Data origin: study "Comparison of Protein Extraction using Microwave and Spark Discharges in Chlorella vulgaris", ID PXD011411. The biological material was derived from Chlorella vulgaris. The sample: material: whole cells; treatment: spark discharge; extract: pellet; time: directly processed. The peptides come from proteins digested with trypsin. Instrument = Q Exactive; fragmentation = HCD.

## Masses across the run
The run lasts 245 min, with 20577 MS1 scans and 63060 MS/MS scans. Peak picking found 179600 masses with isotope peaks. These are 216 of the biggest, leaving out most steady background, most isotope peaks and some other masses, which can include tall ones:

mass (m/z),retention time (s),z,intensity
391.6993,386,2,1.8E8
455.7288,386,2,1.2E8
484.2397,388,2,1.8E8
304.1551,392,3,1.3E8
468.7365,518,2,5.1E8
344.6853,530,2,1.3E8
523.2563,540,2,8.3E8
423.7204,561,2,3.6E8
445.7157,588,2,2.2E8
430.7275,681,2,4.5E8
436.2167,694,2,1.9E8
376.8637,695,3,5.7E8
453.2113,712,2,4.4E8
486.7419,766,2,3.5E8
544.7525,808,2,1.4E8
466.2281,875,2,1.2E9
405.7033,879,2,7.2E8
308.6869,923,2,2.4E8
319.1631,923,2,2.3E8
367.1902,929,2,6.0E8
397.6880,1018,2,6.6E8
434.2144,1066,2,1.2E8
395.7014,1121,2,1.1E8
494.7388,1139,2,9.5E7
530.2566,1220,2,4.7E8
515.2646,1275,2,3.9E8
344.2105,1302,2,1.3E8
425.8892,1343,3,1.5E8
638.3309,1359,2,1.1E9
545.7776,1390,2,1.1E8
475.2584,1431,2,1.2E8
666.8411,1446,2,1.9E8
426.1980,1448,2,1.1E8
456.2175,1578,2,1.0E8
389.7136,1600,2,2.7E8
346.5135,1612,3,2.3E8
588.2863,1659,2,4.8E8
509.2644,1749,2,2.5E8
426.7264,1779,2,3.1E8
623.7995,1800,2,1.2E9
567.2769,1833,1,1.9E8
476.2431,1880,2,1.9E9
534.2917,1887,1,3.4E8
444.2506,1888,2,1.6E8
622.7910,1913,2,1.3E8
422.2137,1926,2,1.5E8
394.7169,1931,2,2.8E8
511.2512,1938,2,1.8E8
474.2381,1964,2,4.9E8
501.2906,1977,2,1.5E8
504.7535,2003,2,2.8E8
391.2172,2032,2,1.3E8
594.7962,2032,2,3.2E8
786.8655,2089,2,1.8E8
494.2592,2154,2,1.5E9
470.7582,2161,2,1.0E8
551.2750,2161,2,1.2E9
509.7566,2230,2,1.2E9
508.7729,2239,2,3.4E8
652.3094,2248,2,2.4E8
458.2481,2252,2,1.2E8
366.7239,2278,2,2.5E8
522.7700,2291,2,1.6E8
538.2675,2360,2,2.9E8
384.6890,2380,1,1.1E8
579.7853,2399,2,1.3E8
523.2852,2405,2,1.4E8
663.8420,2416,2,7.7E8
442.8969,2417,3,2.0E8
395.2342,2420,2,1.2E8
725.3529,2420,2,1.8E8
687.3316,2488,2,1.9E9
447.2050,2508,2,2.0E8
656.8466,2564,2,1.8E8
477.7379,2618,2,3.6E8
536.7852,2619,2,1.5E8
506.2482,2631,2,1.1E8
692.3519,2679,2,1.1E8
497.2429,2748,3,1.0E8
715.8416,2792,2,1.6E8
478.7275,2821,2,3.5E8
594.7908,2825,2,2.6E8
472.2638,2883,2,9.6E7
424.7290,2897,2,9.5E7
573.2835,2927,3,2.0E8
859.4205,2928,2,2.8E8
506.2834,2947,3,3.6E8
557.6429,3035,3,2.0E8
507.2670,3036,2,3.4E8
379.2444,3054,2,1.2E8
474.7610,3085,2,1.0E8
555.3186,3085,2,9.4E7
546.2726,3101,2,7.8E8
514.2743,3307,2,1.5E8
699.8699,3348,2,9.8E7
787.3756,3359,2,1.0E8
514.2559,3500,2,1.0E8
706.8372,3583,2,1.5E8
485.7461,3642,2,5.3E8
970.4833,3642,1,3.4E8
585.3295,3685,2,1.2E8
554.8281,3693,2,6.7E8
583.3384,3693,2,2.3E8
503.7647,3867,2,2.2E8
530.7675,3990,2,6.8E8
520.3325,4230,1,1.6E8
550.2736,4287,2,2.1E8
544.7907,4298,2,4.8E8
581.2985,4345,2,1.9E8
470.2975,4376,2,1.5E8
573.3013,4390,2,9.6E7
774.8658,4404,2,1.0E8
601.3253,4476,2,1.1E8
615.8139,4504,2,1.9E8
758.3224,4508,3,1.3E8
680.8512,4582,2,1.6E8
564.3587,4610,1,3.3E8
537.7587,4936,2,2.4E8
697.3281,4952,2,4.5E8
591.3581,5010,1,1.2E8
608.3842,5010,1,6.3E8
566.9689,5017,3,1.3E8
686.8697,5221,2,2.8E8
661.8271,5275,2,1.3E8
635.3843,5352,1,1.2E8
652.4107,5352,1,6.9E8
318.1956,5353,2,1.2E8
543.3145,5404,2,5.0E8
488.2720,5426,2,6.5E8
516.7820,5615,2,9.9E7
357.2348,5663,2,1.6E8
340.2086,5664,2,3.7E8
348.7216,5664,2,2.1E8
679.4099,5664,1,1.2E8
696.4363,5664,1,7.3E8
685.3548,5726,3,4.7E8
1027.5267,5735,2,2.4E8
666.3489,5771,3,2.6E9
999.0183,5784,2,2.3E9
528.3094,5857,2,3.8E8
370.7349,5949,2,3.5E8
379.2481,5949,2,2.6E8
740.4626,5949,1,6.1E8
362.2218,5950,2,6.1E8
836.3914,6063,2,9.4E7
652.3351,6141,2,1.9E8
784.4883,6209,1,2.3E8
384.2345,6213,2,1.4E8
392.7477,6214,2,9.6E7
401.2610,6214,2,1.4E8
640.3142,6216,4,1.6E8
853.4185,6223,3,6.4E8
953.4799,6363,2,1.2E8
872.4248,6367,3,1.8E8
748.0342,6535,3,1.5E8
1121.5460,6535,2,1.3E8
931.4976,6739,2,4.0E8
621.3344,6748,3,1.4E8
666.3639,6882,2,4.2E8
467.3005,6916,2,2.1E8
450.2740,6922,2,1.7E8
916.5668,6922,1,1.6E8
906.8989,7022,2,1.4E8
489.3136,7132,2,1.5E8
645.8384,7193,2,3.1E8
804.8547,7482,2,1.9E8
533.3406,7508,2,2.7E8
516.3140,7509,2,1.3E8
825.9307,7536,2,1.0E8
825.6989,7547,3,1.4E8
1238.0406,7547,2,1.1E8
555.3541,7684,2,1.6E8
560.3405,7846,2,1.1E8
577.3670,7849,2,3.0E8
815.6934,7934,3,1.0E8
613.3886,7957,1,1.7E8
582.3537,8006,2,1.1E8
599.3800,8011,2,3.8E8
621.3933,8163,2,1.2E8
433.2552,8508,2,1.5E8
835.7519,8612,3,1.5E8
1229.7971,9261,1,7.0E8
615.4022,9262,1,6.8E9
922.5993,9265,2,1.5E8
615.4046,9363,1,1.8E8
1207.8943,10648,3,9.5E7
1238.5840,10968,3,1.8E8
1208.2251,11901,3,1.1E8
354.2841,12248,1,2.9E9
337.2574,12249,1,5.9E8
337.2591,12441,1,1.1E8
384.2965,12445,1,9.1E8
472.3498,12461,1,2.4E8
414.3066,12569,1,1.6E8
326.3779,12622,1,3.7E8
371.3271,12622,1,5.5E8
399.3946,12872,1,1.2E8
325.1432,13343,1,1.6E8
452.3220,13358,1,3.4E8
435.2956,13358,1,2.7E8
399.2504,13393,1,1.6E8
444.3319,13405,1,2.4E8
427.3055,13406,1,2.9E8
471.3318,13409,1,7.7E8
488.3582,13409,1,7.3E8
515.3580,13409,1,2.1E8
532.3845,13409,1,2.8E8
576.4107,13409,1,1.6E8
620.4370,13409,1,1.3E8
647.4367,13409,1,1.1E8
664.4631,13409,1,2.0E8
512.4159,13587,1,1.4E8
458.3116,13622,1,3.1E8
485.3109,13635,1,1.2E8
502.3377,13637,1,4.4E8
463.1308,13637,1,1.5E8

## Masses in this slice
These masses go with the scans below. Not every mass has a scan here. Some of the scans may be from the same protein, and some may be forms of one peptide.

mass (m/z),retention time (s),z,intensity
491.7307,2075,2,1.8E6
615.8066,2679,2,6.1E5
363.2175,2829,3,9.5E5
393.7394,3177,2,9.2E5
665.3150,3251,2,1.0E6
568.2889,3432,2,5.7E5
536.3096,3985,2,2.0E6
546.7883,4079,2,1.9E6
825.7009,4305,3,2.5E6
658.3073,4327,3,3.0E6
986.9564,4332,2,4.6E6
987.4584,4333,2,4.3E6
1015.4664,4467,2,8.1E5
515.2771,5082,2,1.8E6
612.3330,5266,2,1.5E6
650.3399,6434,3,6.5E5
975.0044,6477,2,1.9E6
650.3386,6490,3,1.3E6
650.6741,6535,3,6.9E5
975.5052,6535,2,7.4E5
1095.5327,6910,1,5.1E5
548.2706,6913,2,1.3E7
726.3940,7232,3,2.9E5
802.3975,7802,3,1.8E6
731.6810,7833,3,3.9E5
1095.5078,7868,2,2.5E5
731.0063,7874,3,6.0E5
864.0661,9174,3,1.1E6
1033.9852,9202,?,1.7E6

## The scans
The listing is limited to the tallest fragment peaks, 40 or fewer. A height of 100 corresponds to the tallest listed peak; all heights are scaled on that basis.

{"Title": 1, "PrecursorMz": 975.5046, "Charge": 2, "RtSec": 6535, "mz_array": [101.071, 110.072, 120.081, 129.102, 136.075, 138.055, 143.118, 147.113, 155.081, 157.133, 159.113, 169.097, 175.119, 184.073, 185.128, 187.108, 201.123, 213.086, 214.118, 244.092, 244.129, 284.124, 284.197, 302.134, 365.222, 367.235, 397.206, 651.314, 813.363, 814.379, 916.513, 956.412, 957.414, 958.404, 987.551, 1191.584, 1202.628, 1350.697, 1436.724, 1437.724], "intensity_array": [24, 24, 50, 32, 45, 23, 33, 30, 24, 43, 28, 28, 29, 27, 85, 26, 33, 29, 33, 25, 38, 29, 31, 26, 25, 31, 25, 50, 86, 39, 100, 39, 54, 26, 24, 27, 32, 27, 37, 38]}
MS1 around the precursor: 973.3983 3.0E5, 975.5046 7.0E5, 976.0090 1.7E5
Assignments:
| m/z | ion |
|---|---|
| 147.113 | y1 |
| 916.513 | y8 |
| 987.551 | y9 |
| 187.108 | b2 |
| 244.129 | b3 |
| 129.102 | y1-18 |
| 169.097 | b2-18 |
| 159.113 | a2 |
| 120.081 | immonium F |
| 136.075 | immonium Y |
Peptide: SVGINEFGASAPGPLLYEK isolated at M+1
Reliability: 0.85
From: transketolase (D9Q98_000621, A0A9D4TYF9)

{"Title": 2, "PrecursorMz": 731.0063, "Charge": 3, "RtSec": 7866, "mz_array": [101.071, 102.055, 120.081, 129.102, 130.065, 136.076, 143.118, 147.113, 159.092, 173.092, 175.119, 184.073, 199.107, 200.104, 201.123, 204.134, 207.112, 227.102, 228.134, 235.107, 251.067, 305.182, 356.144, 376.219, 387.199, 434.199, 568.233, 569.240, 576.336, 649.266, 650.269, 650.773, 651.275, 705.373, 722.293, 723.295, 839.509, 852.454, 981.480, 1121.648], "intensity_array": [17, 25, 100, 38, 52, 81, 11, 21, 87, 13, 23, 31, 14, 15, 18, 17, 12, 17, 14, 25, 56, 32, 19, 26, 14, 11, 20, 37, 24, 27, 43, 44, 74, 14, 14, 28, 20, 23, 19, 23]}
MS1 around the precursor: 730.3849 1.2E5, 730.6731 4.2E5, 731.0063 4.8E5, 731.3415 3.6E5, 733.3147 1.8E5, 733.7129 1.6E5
Assignments:
| m/z | ion |
|---|---|
| 147.113 | y1 |
| 204.134 | y2 |
| 305.182 | y3 |
| 376.219 | y4 |
| 576.336 | y6 |
| 705.373 | y7 |
| 852.454 | y8 |
| 981.480 | y9 |
| 235.107 | b2 |
| 434.199 | b4 |
| 129.102 | y1-18 |
| 207.112 | a2 |
| 173.092 | int(AT) |
| 199.107 | int(PE-28) |
| 200.104 | int(AQ) |
| 201.123 | int(SI) |
| 227.102 | int(PE) |
| 356.144 | int(PEE) |
| 101.071 | immonium Q |
| 102.055 | immonium E |
| 120.081 | immonium F |
| 136.076 | immonium Y |
| 159.092 | immonium W |
Peptide: YAAQYPEEWAEFESIATGK isolated at M+1
Reliability: 0.99
From: transketolase (D9Q98_000621, A0A9D4TYF9)

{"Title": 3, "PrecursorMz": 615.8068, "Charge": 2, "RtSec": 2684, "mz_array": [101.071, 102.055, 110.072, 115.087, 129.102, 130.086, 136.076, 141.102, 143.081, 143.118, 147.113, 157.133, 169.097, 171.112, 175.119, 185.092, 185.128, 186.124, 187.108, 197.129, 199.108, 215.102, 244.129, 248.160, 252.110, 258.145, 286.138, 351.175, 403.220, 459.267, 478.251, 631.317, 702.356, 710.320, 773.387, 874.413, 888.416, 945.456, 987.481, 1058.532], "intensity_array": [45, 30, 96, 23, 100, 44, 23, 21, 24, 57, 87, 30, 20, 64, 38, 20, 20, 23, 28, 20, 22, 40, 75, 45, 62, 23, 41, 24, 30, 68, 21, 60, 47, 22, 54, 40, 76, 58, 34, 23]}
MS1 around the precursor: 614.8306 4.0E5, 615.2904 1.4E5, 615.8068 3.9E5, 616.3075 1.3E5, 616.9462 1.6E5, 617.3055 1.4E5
Assignments:
| m/z | ion |
|---|---|
| 175.119 | y1 |
| 459.267 | y4 |
| 631.317 | y6 |
| 702.356 | y7 |
| 773.387 | y8 |
| 888.416 | y9 |
| 987.481 | y10 |
| 244.129 | b3 |
| 286.138 | int(VDA) |
Peptide: SGVVDAAGN(deam)GINR
Reliability: 0.95
From: phosphoglucomutase (alpha-D-glucose-1,6-bisphosphate-dependent) (D9Q98_009307, A0A9D4TP76)

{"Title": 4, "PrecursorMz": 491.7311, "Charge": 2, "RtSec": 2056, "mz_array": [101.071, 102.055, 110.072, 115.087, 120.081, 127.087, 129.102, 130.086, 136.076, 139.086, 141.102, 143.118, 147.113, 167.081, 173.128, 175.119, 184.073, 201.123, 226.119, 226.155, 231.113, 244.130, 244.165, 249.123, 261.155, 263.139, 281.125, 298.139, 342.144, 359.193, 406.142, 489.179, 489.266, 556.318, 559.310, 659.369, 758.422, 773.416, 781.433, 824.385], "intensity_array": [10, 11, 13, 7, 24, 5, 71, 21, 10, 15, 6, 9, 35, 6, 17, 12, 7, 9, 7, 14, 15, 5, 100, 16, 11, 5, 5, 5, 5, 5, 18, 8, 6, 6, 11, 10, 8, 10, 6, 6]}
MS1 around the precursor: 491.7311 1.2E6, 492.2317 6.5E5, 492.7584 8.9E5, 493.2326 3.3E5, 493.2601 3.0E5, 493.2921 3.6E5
Assignments:
| m/z | ion |
|---|---|
| 147.113 | y1 |
| 244.165 | y2 |
| 359.193 | y3 |
| 559.310 | y5 |
| 129.102 | y1-18 |
| 130.086 | y1-17 |
| 226.155 | y2-18 |
| 406.142 | b3-18 |
| 102.055 | a1 |
| 249.123 | a2 |
| 173.128 | int(TV-28) |
| 201.123 | int(TV) |
| 120.081 | immonium F |
Peptide: EFM(ox)TVDPK
Reliability: 0.85
From: transketolase (D9Q98_000621, A0A9D4TYF9)

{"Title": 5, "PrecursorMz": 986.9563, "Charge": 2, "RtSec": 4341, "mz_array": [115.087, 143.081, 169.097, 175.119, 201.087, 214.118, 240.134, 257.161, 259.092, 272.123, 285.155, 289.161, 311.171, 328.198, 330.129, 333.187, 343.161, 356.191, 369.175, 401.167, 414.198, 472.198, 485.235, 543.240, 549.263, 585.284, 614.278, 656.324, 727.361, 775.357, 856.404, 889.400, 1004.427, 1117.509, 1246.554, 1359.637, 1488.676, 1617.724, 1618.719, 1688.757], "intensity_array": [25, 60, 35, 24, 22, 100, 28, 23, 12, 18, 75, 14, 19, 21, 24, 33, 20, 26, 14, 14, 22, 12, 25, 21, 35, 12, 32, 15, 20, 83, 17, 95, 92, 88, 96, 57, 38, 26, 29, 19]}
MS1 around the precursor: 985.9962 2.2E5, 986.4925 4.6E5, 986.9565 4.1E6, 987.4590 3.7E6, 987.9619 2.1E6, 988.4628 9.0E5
Assignments:
| m/z | ion |
|---|---|
| 175.119 | y1 |
| 333.187 | y3 |
| 549.263 | y5 |
| 775.357 | y7 |
| 889.400 | y8 |
| 1004.427 | y9 |
| 1117.509 | y10 |
| 1246.554 | y11 |
| 1359.637 | y12 |
| 1488.676 | y13 |
| 1617.724 | y14 |
| 1688.757 | y15 |
| 143.081 | b2 |
| 214.118 | b3 |
| 285.155 | b4 |
| 356.191 | b5 |
| 485.235 | b6 |
| 614.278 | b7 |
| 727.361 | b8 |
| 856.404 | b9 |
| 115.087 | a2 |
| 257.161 | a4 |
| 328.198 | a5 |
| 201.087 | int(AE) |
| 259.092 | int(EE) |
| 272.123 | int(AAE) |
| 330.129 | int(AEE) |
| 343.161 | int(LDN) |
| 401.167 | int(AAEE) |
| 1618.719 | y14 isotope |
Peptide: AAAAAEELELDNPESESAR
Reliability: 0.99
From: Rubredoxin-like domain-containing protein (D9Q98_005525, A0A9D4TLZ0)

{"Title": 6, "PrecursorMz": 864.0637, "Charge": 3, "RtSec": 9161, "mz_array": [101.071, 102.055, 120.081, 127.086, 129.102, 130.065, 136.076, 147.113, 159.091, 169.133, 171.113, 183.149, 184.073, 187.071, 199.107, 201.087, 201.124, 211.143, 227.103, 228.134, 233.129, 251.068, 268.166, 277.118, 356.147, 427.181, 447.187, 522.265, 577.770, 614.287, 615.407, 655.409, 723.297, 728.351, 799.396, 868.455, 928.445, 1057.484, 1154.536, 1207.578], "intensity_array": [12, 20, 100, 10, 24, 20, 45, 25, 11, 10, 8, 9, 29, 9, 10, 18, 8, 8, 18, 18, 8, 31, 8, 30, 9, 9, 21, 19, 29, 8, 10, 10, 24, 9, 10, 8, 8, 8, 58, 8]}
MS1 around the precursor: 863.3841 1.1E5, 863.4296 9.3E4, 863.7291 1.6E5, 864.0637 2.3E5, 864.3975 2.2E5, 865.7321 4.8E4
Assignments:
| m/z | ion |
|---|---|
| 147.113 | y1 |
| 799.396 | y7 |
| 928.445 | y8 |
| 1057.484 | y9 |
| 1154.536 | y10 |
| 577.770 | y10^2 |
| 201.087 | b2 |
| 614.287 | b5 |
| 129.102 | y1-18 |
| 201.124 | y2-17 |
| 102.055 | a1 |
| 187.071 | int(GE) |
| 199.107 | int(PE-28) |
| 227.103 | int(PE) |
| 228.134 | int(LN) |
| 277.118 | int(EF) |
| 356.147 | int(PEE) |
| 427.181 | int(PEEA) |
| 447.187 | int(PYGE) |
| 723.297 | int(PYGEFE) |
| 120.081 | immonium F |
| 136.076 | immonium Y |
| 159.091 | immonium W |
Peptide: EALNWPYGEFEVPEEAYAEFAK isolated at M+1
Reliability: 0.85
From: transketolase (D9Q98_000621, A0A9D4TYF9)

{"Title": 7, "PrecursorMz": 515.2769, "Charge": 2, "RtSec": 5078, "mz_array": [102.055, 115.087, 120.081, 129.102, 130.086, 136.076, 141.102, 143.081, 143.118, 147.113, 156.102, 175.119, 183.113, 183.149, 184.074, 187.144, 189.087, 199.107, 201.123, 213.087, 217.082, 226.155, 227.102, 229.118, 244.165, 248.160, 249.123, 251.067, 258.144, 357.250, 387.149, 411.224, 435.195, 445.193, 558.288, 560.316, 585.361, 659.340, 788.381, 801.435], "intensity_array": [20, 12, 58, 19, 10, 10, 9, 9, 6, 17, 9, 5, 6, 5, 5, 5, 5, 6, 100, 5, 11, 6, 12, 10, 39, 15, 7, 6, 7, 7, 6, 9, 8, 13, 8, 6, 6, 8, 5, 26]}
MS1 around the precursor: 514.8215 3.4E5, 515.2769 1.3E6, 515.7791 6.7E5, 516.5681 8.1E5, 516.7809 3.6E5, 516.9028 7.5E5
Assignments:
| m/z | ion |
|---|---|
| 147.113 | y1 |
| 244.165 | y2 |
| 357.250 | y3 |
| 585.361 | y5 |
| 801.435 | y7 |
| 229.118 | b2 |
| 445.193 | b4 |
| 129.102 | y1-18 |
| 130.086 | y1-17 |
| 226.155 | y2-18 |
| 201.123 | a2 |
| 189.087 | int(SE-28) |
| 217.082 | int(SE) |
| 102.055 | immonium E |
Peptide: DISELDLPK
Reliability: 0.99
From: UBC core domain-containing protein (D9Q98_003019, A0A9D4TUK4)

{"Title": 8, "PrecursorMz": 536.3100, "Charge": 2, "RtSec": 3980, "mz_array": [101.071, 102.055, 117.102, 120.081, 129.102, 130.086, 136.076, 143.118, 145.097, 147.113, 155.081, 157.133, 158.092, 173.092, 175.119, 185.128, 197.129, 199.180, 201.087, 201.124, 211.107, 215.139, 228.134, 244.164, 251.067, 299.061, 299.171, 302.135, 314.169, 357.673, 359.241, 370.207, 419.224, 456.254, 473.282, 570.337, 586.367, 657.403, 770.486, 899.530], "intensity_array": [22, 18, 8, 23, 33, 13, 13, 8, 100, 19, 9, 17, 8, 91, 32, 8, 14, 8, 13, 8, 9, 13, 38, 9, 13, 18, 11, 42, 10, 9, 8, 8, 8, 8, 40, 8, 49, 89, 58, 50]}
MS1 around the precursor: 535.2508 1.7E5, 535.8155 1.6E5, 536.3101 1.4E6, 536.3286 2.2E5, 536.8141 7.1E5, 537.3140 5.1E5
Assignments:
| m/z | ion |
|---|---|
| 175.119 | y1 |
| 359.241 | y3 |
| 473.282 | y4 |
| 586.367 | y5 |
| 657.403 | y6 |
| 770.486 | y7 |
| 899.530 | y8 |
| 173.092 | b2 |
| 302.135 | b3 |
| 158.092 | y1-17 |
| 456.254 | y4-17 |
| 155.081 | b2-18 |
| 145.097 | a2 |
| 157.133 | int(LA-28) |
| 185.128 | int(LA) |
| 201.087 | int(AE) |
| 228.134 | int(IN) |
| 299.171 | int(AIN) |
| 314.169 | int(AEL) |
| 370.207 | int(AINA) |
| 102.055 | immonium E |
Peptide: TAELAINAIR
Reliability: 0.99
From: transketolase (D9Q98_000621, A0A9D4TYF9)

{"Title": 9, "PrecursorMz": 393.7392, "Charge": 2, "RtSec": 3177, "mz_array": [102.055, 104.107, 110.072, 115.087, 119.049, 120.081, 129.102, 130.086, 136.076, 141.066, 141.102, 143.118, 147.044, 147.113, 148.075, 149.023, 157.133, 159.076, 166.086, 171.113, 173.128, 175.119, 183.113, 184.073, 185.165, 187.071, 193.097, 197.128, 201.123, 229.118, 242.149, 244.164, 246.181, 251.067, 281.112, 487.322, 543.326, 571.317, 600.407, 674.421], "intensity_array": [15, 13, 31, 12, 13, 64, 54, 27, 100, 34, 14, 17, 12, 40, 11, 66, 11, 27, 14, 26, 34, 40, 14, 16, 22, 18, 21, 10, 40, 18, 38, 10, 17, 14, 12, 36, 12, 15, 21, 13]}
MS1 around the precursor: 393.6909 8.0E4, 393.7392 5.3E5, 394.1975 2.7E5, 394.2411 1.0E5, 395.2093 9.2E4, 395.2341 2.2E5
Assignments:
| m/z | ion |
|---|---|
| 147.113 | y1 |
| 246.181 | y2 |
| 487.322 | y5 |
| 244.164 | y5^2 |
| 600.407 | y6 |
| 187.071 | b2 |
| 129.102 | y1-18 |
| 130.086 | y1-17 |
| 159.076 | a2 |
Peptide: ADIGALVK
Reliability: 0.98
From: phosphoglucomutase (alpha-D-glucose-1,6-bisphosphate-dependent) (D9Q98_009307, A0A9D4TP76)

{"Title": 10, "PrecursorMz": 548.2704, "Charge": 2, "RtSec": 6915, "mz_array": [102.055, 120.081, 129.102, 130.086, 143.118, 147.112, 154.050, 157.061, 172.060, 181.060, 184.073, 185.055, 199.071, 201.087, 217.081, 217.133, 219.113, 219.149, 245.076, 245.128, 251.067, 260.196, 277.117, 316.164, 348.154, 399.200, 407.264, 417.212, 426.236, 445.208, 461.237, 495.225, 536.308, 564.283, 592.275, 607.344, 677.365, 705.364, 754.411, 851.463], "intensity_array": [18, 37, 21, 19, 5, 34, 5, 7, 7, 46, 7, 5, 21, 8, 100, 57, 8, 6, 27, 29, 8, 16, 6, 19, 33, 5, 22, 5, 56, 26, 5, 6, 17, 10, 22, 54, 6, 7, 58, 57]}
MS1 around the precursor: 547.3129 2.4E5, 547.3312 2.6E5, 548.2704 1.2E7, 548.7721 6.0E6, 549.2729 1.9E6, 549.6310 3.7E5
Assignments:
| m/z | ion |
|---|---|
| 147.112 | y1 |
| 260.196 | y2 |
| 407.264 | y3 |
| 536.308 | y4 |
| 607.344 | y5 |
| 754.411 | y6 |
| 851.463 | y7 |
| 426.236 | y7^2 |
| 245.076 | b2 |
| 129.102 | y1-18 |
| 130.086 | y1-17 |
| 217.081 | a2 |
| 201.087 | int(AE) |
| 217.133 | int(PF-28) |
| 219.113 | int(FA) |
| 245.128 | int(PF) |
| 277.117 | int(EF) |
| 316.164 | int(PFA) |
| 348.154 | int(FAE) |
| 445.208 | int(EPFA) |
| 461.237 | int(AEFL) |
| 495.225 | int(FAEF) |
| 592.275 | int(PFAEF) |
| 705.364 | int(PFAEFL) |
| 102.055 | immonium E |
| 120.081 | immonium F |
Peptide: DEPFAEFLK
Reliability: 0.99
From: Uncharacterized protein (D9Q98_010375, A0A9D4YYG7)

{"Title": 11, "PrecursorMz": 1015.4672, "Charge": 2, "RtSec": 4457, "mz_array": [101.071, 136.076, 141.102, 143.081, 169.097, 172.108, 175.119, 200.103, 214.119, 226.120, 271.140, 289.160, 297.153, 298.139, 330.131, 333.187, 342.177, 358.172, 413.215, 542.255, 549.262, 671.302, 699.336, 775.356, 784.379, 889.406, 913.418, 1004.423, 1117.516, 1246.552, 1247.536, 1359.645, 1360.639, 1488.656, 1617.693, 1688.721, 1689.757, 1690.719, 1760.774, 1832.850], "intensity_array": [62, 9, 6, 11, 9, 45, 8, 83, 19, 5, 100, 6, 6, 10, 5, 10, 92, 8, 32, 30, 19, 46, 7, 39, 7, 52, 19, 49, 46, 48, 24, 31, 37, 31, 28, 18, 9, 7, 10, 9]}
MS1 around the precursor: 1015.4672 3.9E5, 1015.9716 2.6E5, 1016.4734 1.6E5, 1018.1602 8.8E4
Relative to scan 5, the neutral mass is about 57.02 Da heavier. Shared peaks include that scan's y5, y7, y8, y9, y10, y11, y12 and y13. Moved by the same mass: scan 5's b2 to 200.103, b3 to 271.140, b4 to 342.177, b5 to 413.215, b6 to 542.255.
Assignments:
| m/z | ion |
|---|---|
| 175.119 | y1 |
| 333.187 | y3 |
| 549.262 | y5 |
| 775.356 | y7 |
| 889.406 | y8 |
| 1004.423 | y9 |
| 1117.516 | y10 |
| 1246.552 | y11 |
| 1359.645 | y12 |
| 1488.656 | y13 |
| 200.103 | b2 |
| 271.140 | b3 |
| 342.177 | b4 |
| 413.215 | b5 |
| 542.255 | b6 |
| 671.302 | b7 |
| 784.379 | b8 |
| 913.418 | b9 |
| 101.071 | a1 |
| 172.108 | a2 |
| 143.081 | int(AA) |
| 214.119 | int(AAA) |
| 330.131 | int(AEE) |
| 1360.639 | y12 isotope |
Peptide: (cam)-AAAAAEELELDNPESESAR
Reliability: 0.75
From: Rubredoxin-like domain-containing protein (D9Q98_005525, A0A9D4TLZ0), if the peptide is right

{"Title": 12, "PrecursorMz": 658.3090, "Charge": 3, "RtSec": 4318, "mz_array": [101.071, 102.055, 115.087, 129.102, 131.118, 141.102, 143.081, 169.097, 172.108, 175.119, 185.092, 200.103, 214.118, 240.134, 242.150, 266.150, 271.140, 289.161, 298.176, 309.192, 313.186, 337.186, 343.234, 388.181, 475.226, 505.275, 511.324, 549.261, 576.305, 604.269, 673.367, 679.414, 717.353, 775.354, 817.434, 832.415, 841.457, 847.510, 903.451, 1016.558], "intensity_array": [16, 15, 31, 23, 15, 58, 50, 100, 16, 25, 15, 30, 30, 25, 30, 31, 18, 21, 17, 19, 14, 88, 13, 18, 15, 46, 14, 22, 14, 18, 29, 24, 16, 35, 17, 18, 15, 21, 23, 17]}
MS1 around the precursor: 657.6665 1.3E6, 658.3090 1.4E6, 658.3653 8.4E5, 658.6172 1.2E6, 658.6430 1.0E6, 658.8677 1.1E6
Same neutral mass as scan 5, in a different charge state and at about the same time. Shared peaks include that scan's b2, b3, y1, y5 and y7.
Assignments:
| m/z | ion |
|---|---|
| 175.119 | y1 |
| 549.261 | y5 |
| 775.354 | y7 |
| 388.181 | y7^2 |
| 143.081 | b2 |
| 214.118 | b3 |
| 115.087 | a2 |
| 102.055 | immonium E |
Peptide: AAAAAEELELDNPESESAR
Reliability: 0.90
From: Rubredoxin-like domain-containing protein (D9Q98_005525, A0A9D4TLZ0)

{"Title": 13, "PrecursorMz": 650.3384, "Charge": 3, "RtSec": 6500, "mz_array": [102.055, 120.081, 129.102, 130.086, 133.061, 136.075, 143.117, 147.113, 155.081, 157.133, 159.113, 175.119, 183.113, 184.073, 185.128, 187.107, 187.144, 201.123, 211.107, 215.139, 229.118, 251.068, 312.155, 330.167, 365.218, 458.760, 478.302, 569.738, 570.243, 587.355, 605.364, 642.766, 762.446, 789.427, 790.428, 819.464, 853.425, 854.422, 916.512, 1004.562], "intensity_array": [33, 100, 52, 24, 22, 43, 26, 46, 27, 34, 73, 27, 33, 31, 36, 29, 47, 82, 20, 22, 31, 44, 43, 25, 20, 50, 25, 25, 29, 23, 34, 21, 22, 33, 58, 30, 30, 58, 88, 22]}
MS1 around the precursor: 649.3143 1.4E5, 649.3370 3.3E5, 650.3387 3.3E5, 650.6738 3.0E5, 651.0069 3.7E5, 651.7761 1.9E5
Assignments:
| m/z | ion |
|---|---|
| 147.113 | y1 |
| 762.446 | y6 |
| 819.464 | y7 |
| 916.512 | y8 |
| 458.760 | y8^2 |
| 187.107 | b2 |
| 129.102 | y1-18 |
| 130.086 | y1-17 |
| 211.107 | y3-18^2 |
| 159.113 | a2 |
| 365.218 | int(PGPL) |
| 478.302 | int(PGPLL) |
| 102.055 | immonium E |
| 120.081 | immonium F |
| 136.075 | immonium Y |
Peptide: SVGINEFGASAPGPLLYEK
Reliability: 0.90
From: transketolase (D9Q98_000621, A0A9D4TYF9)

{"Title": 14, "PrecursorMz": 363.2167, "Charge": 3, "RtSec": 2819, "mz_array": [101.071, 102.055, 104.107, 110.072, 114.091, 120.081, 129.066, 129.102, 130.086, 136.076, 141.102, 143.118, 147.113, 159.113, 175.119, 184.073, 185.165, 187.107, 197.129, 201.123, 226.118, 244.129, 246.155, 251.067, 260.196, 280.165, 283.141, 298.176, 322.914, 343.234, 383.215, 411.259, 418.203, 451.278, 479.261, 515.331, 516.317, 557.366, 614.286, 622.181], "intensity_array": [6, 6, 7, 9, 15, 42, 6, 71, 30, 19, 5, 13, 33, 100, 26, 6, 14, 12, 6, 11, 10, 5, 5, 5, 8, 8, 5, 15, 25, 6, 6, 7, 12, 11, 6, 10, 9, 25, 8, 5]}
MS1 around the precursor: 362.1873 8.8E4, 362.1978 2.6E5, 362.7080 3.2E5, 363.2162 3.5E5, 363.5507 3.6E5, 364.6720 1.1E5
Assignments:
| m/z | ion |
|---|---|
| 147.113 | y1 |
| 260.196 | y2 |
| 557.366 | y5 |
| 343.234 | y6^2 |
| 187.107 | b2 |
| 129.102 | y1-18 |
| 130.086 | y1-17 |
| 159.113 | a2 |
| 280.165 | int(PSL-18) |
| 298.176 | int(PSL) |
| 411.259 | int(PSLI) |
Peptide: SVTDKPSLIK
Reliability: 0.99
From: transketolase (D9Q98_000621, A0A9D4TYF9)

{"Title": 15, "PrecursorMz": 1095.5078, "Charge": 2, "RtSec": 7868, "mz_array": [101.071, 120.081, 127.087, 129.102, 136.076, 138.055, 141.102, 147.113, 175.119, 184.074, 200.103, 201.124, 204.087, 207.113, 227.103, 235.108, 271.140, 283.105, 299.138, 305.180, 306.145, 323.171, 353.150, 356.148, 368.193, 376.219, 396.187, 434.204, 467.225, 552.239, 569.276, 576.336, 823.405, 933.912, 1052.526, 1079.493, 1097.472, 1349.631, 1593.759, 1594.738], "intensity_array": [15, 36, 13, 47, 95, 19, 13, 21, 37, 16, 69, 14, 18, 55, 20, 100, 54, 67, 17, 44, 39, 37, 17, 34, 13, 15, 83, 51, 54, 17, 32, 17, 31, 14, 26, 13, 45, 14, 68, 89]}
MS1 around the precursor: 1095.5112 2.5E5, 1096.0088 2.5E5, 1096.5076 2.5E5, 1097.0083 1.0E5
Assignments:
| m/z | ion |
|---|---|
| 147.113 | y1 |
| 305.180 | y3 |
| 376.219 | y4 |
| 576.336 | y6 |
| 1052.526 | y10 |
| 235.108 | b2 |
| 306.145 | b3 |
| 434.204 | b4 |
| 129.102 | y1-18 |
| 1349.631 | y12-18 |
| 207.113 | a2 |
| 271.140 | int(AAQ) |
| 356.148 | int(PEE) |
| 101.071 | immonium Q |
| 120.081 | immonium F |
| 136.076 | immonium Y |
Peptide: YAAQYPEEWAEFESIATGK
Reliability: 0.99
From: transketolase (D9Q98_000621, A0A9D4TYF9)

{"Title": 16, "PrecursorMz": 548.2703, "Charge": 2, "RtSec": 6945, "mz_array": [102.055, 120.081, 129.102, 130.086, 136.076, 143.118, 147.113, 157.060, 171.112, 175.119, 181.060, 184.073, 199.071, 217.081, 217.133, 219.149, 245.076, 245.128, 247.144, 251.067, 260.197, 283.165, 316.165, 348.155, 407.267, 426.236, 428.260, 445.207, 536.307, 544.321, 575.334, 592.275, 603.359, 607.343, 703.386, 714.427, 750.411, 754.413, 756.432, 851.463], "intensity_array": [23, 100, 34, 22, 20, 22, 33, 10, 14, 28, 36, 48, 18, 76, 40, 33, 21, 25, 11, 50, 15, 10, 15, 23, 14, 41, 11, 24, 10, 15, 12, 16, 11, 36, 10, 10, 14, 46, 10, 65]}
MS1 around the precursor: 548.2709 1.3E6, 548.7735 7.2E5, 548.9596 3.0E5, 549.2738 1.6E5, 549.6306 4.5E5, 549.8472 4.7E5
Same precursor as scan 10. Recurring here: scan 10's y1, y2, y3, y4, y5, y6, y7 and y7^2.
Assignments:
| m/z | ion |
|---|---|
| 147.113 | y1 |
| 260.197 | y2 |
| 407.267 | y3 |
| 536.307 | y4 |
| 607.343 | y5 |
| 754.413 | y6 |
| 851.463 | y7 |
| 426.236 | y7^2 |
| 245.076 | b2 |
| 129.102 | y1-18 |
| 130.086 | y1-17 |
| 217.081 | a2 |
| 217.133 | int(PF-28) |
| 245.128 | int(PF) |
| 316.165 | int(PFA) |
| 348.155 | int(FAE) |
| 445.207 | int(EPFA) |
| 592.275 | int(PFAEF) |
| 102.055 | immonium E |
| 120.081 | immonium F |
Peptide: DEPFAEFLK
Reliability: 0.99
From: Uncharacterized protein (D9Q98_010375, A0A9D4YYG7)

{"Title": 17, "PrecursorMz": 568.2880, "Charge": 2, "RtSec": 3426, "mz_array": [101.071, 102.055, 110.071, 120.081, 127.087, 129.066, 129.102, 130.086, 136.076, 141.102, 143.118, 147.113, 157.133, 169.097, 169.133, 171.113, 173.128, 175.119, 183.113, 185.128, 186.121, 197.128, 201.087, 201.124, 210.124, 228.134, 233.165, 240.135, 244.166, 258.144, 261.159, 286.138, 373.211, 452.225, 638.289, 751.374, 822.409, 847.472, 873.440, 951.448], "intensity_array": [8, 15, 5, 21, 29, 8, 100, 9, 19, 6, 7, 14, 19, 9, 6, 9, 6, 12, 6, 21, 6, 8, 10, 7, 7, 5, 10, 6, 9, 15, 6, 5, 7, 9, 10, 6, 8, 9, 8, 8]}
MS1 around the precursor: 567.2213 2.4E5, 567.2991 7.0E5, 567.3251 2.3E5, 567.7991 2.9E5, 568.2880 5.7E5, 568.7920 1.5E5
Assignments:
| m/z | ion |
|---|---|
| 175.119 | y1 |
| 452.225 | y3 |
| 638.289 | y5 |
| 751.374 | y6 |
| 822.409 | y7 |
| 951.448 | y8 |
| 185.128 | b2 |
| 157.133 | a2 |
| 102.055 | immonium E |
| 136.076 | immonium Y |
Peptide: LAEALADYNR
Reliability: 0.99
From: Tetratricopeptide repeat protein (D9Q98_003703, A0A9D4TTF2)

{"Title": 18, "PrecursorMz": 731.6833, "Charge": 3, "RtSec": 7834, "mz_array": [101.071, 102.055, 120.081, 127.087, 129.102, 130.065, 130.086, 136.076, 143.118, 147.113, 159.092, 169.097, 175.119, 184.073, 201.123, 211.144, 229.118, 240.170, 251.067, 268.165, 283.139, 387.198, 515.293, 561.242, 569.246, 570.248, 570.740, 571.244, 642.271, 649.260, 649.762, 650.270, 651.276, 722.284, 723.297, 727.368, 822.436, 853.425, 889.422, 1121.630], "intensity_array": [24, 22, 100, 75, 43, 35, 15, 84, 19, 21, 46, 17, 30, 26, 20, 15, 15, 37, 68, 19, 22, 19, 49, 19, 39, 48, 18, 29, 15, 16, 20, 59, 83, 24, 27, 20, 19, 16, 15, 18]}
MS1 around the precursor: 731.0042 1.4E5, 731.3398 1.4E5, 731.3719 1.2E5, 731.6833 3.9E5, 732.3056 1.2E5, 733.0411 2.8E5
Assignments:
| m/z | ion |
|---|---|
| 147.113 | y1 |
| 129.102 | y1-18 |
| 130.086 | y1-17 |
| 101.071 | immonium Q |
| 102.055 | immonium E |
| 120.081 | immonium F |
| 136.076 | immonium Y |
| 159.092 | immonium W |
Peptide: YAAQYPEEWAEFESIATGK isolated at M+3
Reliability: 0.35
From: transketolase (D9Q98_000621, A0A9D4TYF9), if the peptide is right

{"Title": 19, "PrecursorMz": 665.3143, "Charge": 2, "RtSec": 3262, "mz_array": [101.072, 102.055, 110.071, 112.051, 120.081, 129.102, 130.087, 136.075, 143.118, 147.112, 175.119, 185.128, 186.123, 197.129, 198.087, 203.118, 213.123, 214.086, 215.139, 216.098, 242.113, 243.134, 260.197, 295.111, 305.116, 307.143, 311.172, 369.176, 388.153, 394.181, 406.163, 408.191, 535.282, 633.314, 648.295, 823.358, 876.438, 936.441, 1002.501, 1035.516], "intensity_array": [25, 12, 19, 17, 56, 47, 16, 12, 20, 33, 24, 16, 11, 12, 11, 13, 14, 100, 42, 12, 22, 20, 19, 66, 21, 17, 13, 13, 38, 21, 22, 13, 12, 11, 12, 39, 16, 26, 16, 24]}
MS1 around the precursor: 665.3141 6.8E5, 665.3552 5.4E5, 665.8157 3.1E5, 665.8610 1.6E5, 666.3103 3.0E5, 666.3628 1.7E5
Assignments:
| m/z | ion |
|---|---|
| 147.112 | y1 |
| 307.143 | y2 |
| 408.191 | y3 |
| 823.358 | y8 |
| 936.441 | y9 |
| 1035.516 | y10 |
| 295.111 | b2 |
| 394.181 | b3 |
| 129.102 | y1-18 |
| 130.087 | y1-17 |
| 633.314 | precursor-64^2 |
| 198.087 | int(GTG-18) |
| 216.098 | int(GTG) |
| 102.055 | immonium E |
| 120.081 | immonium F |
Peptide: FM(ox)VIGTGEATC(cam)K
Reliability: 0.99
From: Rubredoxin-like domain-containing protein (D9Q98_005525, A0A9D4TLZ0)

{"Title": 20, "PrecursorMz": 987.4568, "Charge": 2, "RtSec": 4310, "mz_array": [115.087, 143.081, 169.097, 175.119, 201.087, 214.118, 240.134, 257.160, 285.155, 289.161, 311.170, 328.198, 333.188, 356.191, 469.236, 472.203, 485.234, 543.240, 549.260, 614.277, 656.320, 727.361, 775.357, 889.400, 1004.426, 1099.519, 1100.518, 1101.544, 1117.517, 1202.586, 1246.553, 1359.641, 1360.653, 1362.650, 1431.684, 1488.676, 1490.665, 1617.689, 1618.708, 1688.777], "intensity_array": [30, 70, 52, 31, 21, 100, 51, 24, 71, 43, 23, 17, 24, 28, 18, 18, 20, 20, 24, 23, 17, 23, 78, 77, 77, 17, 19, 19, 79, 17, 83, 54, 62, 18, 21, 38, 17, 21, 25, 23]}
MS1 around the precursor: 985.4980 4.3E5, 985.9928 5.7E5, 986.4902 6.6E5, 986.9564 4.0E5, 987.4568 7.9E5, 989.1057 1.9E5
Assignments:
| m/z | ion |
|---|---|
| 175.119 | y1 |
| 333.188 | y3 |
| 549.260 | y5 |
| 775.357 | y7 |
| 889.400 | y8 |
| 1004.426 | y9 |
| 1117.517 | y10 |
| 1246.553 | y11 |
| 1359.641 | y12 |
| 1488.676 | y13 |
| 143.081 | b2 |
| 214.118 | b3 |
| 285.155 | b4 |
| 356.191 | b5 |
| 485.234 | b6 |
| 614.277 | b7 |
| 727.361 | b8 |
| 115.087 | a2 |
| 257.160 | a4 |
| 328.198 | a5 |
| 201.087 | int(AE) |
| 472.203 | int(ELDN) |
| 1360.653 | y12 isotope |
Peptide: AAAAAEELELDNPESESAR isolated at M+1
Reliability: 0.99
From: Rubredoxin-like domain-containing protein (D9Q98_005525, A0A9D4TLZ0)

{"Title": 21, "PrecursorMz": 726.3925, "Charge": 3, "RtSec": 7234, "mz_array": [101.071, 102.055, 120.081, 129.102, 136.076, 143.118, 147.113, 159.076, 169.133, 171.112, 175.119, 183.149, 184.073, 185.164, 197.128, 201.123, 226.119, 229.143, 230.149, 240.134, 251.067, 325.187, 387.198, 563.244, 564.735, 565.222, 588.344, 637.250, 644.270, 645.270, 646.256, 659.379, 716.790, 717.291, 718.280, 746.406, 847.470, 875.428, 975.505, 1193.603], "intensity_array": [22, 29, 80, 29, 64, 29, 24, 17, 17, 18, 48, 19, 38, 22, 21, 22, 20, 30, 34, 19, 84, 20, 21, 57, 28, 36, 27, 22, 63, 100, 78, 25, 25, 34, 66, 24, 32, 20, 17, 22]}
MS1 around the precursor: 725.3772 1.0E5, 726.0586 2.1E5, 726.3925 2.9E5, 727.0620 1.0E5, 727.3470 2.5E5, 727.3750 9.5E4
Assignments:
| m/z | ion |
|---|---|
| 175.119 | y1 |
| 588.344 | y6 |
| 659.379 | y7 |
| 746.406 | y8 |
| 847.470 | y9 |
| 201.123 | b2 |
Peptide: LSSPLM(ox)AASIATGLTSAGVSVAR isolated at M+1
Reliability: 0.90
From: phosphoglucomutase (alpha-D-glucose-1,6-bisphosphate-dependent) (D9Q98_009307, A0A9D4TP76)

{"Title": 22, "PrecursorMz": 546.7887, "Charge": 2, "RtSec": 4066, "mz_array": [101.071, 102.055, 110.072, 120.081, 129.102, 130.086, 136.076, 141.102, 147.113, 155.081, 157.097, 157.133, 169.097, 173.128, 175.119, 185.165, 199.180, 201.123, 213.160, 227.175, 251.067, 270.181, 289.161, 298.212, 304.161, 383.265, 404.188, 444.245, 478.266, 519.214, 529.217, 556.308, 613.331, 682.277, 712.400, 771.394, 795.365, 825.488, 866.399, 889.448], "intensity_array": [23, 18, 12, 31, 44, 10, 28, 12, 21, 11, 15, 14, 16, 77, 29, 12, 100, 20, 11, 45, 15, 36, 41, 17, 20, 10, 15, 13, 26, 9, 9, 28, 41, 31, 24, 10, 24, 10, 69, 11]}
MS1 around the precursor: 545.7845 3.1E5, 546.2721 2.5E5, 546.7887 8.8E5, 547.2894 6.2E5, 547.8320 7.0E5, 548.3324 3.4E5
Assignments:
| m/z | ion |
|---|---|
| 175.119 | y1 |
| 289.161 | y2 |
| 404.188 | y3 |
| 519.214 | y4 |
| 682.277 | y5 |
| 795.365 | y6 |
| 866.399 | y7 |
| 227.175 | b2 |
| 298.212 | b3 |
| 199.180 | a2 |
| 136.076 | immonium Y |
Peptide: LIALYDDNR
Reliability: 0.99
From: transketolase (D9Q98_000621, A0A9D4TYF9)

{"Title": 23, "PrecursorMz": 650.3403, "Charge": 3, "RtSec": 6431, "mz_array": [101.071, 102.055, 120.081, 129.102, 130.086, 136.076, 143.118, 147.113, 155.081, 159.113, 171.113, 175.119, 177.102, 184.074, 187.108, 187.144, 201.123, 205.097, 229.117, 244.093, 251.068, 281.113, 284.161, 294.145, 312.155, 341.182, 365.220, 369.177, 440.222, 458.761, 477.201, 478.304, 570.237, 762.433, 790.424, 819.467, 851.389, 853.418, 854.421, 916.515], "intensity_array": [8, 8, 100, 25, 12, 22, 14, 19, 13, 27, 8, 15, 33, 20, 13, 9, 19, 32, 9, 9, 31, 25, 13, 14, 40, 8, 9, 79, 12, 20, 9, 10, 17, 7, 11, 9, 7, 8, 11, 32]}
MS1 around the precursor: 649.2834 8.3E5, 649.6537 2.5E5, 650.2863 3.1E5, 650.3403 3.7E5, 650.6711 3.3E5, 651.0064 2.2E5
Same precursor as scan 13. Shared peaks include that scan's b2, y1, y6, y7, y8 and y8^2.
Assignments:
| m/z | ion |
|---|---|
| 147.113 | y1 |
| 762.433 | y6 |
| 819.467 | y7 |
| 916.515 | y8 |
| 458.761 | y8^2 |
| 187.108 | b2 |
| 129.102 | y1-18 |
| 130.086 | y1-17 |
| 159.113 | a2 |
| 365.220 | int(PGPL) |
| 478.304 | int(PGPLL) |
| 102.055 | immonium E |
| 120.081 | immonium F |
| 136.076 | immonium Y |
Peptide: SVGINEFGASAPGPLLYEK
Reliability: 0.90
From: transketolase (D9Q98_000621, A0A9D4TYF9)

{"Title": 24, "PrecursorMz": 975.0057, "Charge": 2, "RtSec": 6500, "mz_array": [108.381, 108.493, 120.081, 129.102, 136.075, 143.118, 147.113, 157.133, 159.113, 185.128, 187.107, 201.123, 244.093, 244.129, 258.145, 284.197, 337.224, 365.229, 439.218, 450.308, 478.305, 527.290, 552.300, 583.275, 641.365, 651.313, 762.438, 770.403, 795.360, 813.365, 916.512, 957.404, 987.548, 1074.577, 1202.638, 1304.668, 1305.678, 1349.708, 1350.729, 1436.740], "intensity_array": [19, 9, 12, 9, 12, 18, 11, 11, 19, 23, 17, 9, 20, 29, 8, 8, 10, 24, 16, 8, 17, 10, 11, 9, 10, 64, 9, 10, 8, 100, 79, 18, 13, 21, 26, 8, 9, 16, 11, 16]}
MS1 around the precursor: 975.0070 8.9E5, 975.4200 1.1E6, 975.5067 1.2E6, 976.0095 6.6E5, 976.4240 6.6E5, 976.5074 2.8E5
The same neutral mass as scan 23, at another charge. Recurring here: that scan's b2, y1, y6 and y8.
Assignments:
| m/z | ion |
|---|---|
| 147.113 | y1 |
| 439.218 | y3 |
| 552.300 | y4 |
| 762.438 | y6 |
| 916.512 | y8 |
| 987.548 | y9 |
| 1074.577 | y10 |
| 1202.638 | y12 |
| 1349.708 | y13 |
| 187.107 | b2 |
| 244.129 | b3 |
| 129.102 | y1-18 |
| 258.145 | y2-18 |
| 583.275 | b6-17 |
| 159.113 | a2 |
| 244.093 | int(NE) |
| 641.365 | int(PGPLLY) |
| 120.081 | immonium F |
| 136.075 | immonium Y |
Peptide: SVGINEFGASAPGPLLYEK
Reliability: 0.99
From: transketolase (D9Q98_000621, A0A9D4TYF9)

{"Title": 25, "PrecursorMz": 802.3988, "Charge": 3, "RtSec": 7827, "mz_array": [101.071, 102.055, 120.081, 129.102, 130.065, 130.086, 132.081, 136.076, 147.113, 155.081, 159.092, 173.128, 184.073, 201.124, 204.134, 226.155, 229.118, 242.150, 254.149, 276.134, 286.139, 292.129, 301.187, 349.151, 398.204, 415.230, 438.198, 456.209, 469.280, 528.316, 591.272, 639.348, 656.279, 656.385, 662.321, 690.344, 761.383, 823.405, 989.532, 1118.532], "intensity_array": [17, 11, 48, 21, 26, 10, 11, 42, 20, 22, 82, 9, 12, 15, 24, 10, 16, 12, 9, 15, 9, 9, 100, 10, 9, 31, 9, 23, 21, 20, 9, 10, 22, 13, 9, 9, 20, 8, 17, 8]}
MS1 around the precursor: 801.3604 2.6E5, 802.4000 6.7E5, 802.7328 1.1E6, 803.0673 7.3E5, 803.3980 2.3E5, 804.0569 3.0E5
Assignments: no ion series assigned
Peptide: unassigned

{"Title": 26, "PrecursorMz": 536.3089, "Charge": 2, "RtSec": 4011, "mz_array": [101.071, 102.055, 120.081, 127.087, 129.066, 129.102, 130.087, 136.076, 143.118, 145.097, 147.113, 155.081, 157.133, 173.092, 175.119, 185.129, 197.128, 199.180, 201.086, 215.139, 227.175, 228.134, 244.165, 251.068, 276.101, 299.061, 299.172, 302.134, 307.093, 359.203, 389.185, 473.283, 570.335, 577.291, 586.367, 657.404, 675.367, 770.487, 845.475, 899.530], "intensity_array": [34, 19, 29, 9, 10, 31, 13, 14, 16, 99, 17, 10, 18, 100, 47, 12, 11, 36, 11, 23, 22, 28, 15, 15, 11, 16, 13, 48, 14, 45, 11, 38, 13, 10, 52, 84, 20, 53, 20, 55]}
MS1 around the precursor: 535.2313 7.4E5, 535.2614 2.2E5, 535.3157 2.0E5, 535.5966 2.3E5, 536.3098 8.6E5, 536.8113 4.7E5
The same precursor as scan 8. Recurring here: that scan's b2, b3, y1, y4, y5, y6, y7 and y8.
Assignments:
| m/z | ion |
|---|---|
| 175.119 | y1 |
| 473.283 | y4 |
| 586.367 | y5 |
| 657.404 | y6 |
| 770.487 | y7 |
| 899.530 | y8 |
| 173.092 | b2 |
| 302.134 | b3 |
| 155.081 | b2-18 |
| 145.097 | a2 |
| 157.133 | int(LA-28) |
| 185.129 | int(LA) |
| 201.086 | int(AE) |
| 228.134 | int(IN) |
| 299.172 | int(AIN) |
| 102.055 | immonium E |
Peptide: TAELAINAIR
Reliability: 0.99
From: transketolase (D9Q98_000621, A0A9D4TYF9)

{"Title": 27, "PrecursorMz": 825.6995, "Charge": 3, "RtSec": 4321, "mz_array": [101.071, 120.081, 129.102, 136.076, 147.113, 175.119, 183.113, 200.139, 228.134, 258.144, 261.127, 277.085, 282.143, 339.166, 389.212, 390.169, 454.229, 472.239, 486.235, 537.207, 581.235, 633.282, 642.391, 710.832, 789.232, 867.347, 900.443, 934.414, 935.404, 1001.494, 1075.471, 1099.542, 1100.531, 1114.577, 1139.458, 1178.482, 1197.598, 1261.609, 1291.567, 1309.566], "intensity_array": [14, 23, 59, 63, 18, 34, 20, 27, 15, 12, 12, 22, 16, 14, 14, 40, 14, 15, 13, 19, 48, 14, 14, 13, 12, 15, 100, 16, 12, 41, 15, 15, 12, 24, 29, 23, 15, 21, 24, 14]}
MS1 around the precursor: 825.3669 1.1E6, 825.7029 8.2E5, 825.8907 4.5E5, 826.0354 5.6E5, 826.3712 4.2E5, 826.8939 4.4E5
Assignments:
| m/z | ion |
|---|---|
| 147.113 | y1 |
| 389.212 | y3 |
| 633.282 | y5 |
| 867.347 | y7 |
| 1139.458 | y10 |
| 1309.566 | y12 |
| 228.134 | b2 |
| 129.102 | y1-18 |
| 258.144 | y2-17 |
| 1291.567 | y12-18 |
| 282.143 | b3-17 |
| 339.166 | b4-17 |
| 486.235 | b5-17 |
| 101.071 | a1 |
| 200.139 | a2 |
| 120.081 | immonium F |
| 136.076 | immonium Y |
Peptide: QVAGFAENQGYGLGTNSM(ox)DENQK isolated at M+1
Reliability: 0.75
Alternative assignments: QVAGFAEN(deam)QGYGLGTNSM(ox)DENQK [0.10]
From: Rubredoxin-like domain-containing protein (D9Q98_005525, A0A9D4TLZ0)

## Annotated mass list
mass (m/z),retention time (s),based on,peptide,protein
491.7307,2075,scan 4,EFM(ox)TVDPK,transketolase (A0A9D4TYF9)
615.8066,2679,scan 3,SGVVDAAGN(deam)GINR,"phosphoglucomutase (alpha-D-glucose-1,6-bisphosphate-dependent) (A0A9D4TP76)"
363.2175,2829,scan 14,SVTDKPSLIK,transketolase (A0A9D4TYF9)
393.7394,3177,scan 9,ADIGALVK,"phosphoglucomutase (alpha-D-glucose-1,6-bisphosphate-dependent) (A0A9D4TP76)"
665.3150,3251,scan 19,FM(ox)VIGTGEATC(cam)K,Rubredoxin-like domain-containing protein (A0A9D4TLZ0)
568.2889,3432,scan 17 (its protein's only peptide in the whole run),LAEALADYNR,Tetratricopeptide repeat protein (A0A9D4TTF2) (rests on one peptide)
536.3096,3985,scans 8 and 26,TAELAINAIR,transketolase (A0A9D4TYF9)
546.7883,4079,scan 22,LIALYDDNR,transketolase (A0A9D4TYF9)
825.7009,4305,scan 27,QVAGFAENQGYGLGTNSM(ox)DENQK isolated at M+1 (uncertain),Rubredoxin-like domain-containing protein (A0A9D4TLZ0)
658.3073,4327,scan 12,AAAAAEELELDNPESESAR,Rubredoxin-like domain-containing protein (A0A9D4TLZ0)
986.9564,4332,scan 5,AAAAAEELELDNPESESAR,Rubredoxin-like domain-containing protein (A0A9D4TLZ0)
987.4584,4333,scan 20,AAAAAEELELDNPESESAR isolated at M+1,Rubredoxin-like domain-containing protein (A0A9D4TLZ0)
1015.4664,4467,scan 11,(cam)-AAAAAEELELDNPESESAR (uncertain),"Rubredoxin-like domain-containing protein (A0A9D4TLZ0), if the peptide is right"
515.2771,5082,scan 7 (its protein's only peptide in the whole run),DISELDLPK,UBC core domain-containing protein (A0A9D4TUK4) (rests on one peptide)
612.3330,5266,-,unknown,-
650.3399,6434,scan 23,SVGINEFGASAPGPLLYEK,transketolase (A0A9D4TYF9)
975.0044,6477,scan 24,SVGINEFGASAPGPLLYEK,transketolase (A0A9D4TYF9)
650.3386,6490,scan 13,SVGINEFGASAPGPLLYEK,transketolase (A0A9D4TYF9)
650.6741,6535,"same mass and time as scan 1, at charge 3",SVGINEFGASAPGPLLYEK isolated at M+1,transketolase (A0A9D4TYF9)
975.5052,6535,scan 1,SVGINEFGASAPGPLLYEK isolated at M+1,transketolase (A0A9D4TYF9)
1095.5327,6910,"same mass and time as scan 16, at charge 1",DEPFAEFLK,Uncharacterized protein (A0A9D4YYG7)
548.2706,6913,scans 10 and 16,DEPFAEFLK,Uncharacterized protein (A0A9D4YYG7)
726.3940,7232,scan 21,LSSPLM(ox)AASIATGLTSAGVSVAR isolated at M+1,"phosphoglucomutase (alpha-D-glucose-1,6-bisphosphate-dependent) (A0A9D4TP76)"
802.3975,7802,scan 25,unknown,-
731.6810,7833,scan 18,YAAQYPEEWAEFESIATGK isolated at M+3 (only a guess),"transketolase (A0A9D4TYF9), if the peptide is right"
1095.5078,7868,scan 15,YAAQYPEEWAEFESIATGK,transketolase (A0A9D4TYF9)
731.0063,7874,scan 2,YAAQYPEEWAEFESIATGK isolated at M+1,transketolase (A0A9D4TYF9)
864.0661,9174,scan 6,EALNWPYGEFEVPEEAYAEFAK isolated at M+1,transketolase (A0A9D4TYF9)
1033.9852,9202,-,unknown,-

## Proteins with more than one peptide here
- Scans 1, 2, 4, 6, 8, 13, 14, 15, 22, 23, 24 and 26: 7 peptides of transketolase (D9Q98_000621, A0A9D4TYF9). These scans cover residues 51-60, 91-98, 226-234, 282-291, 324-345, 364-382 and 683-701 of its 719 residues. Scan 18 may belong here too.
- Scans 3, 9 and 21: 3 peptides of phosphoglucomutase (alpha-D-glucose-1,6-bisphosphate-dependent) (D9Q98_009307, A0A9D4TP76). These scans cover residues 109-131, 181-188 and 333-345 of its 581 residues.
- Scans 5, 12, 19, 20 and 27: 3 peptides of Rubredoxin-like domain-containing protein (D9Q98_005525, A0A9D4TLZ0). These scans cover residues 51-69, 83-94 and 142-164 of its 186 residues. Scan 11 may belong here too.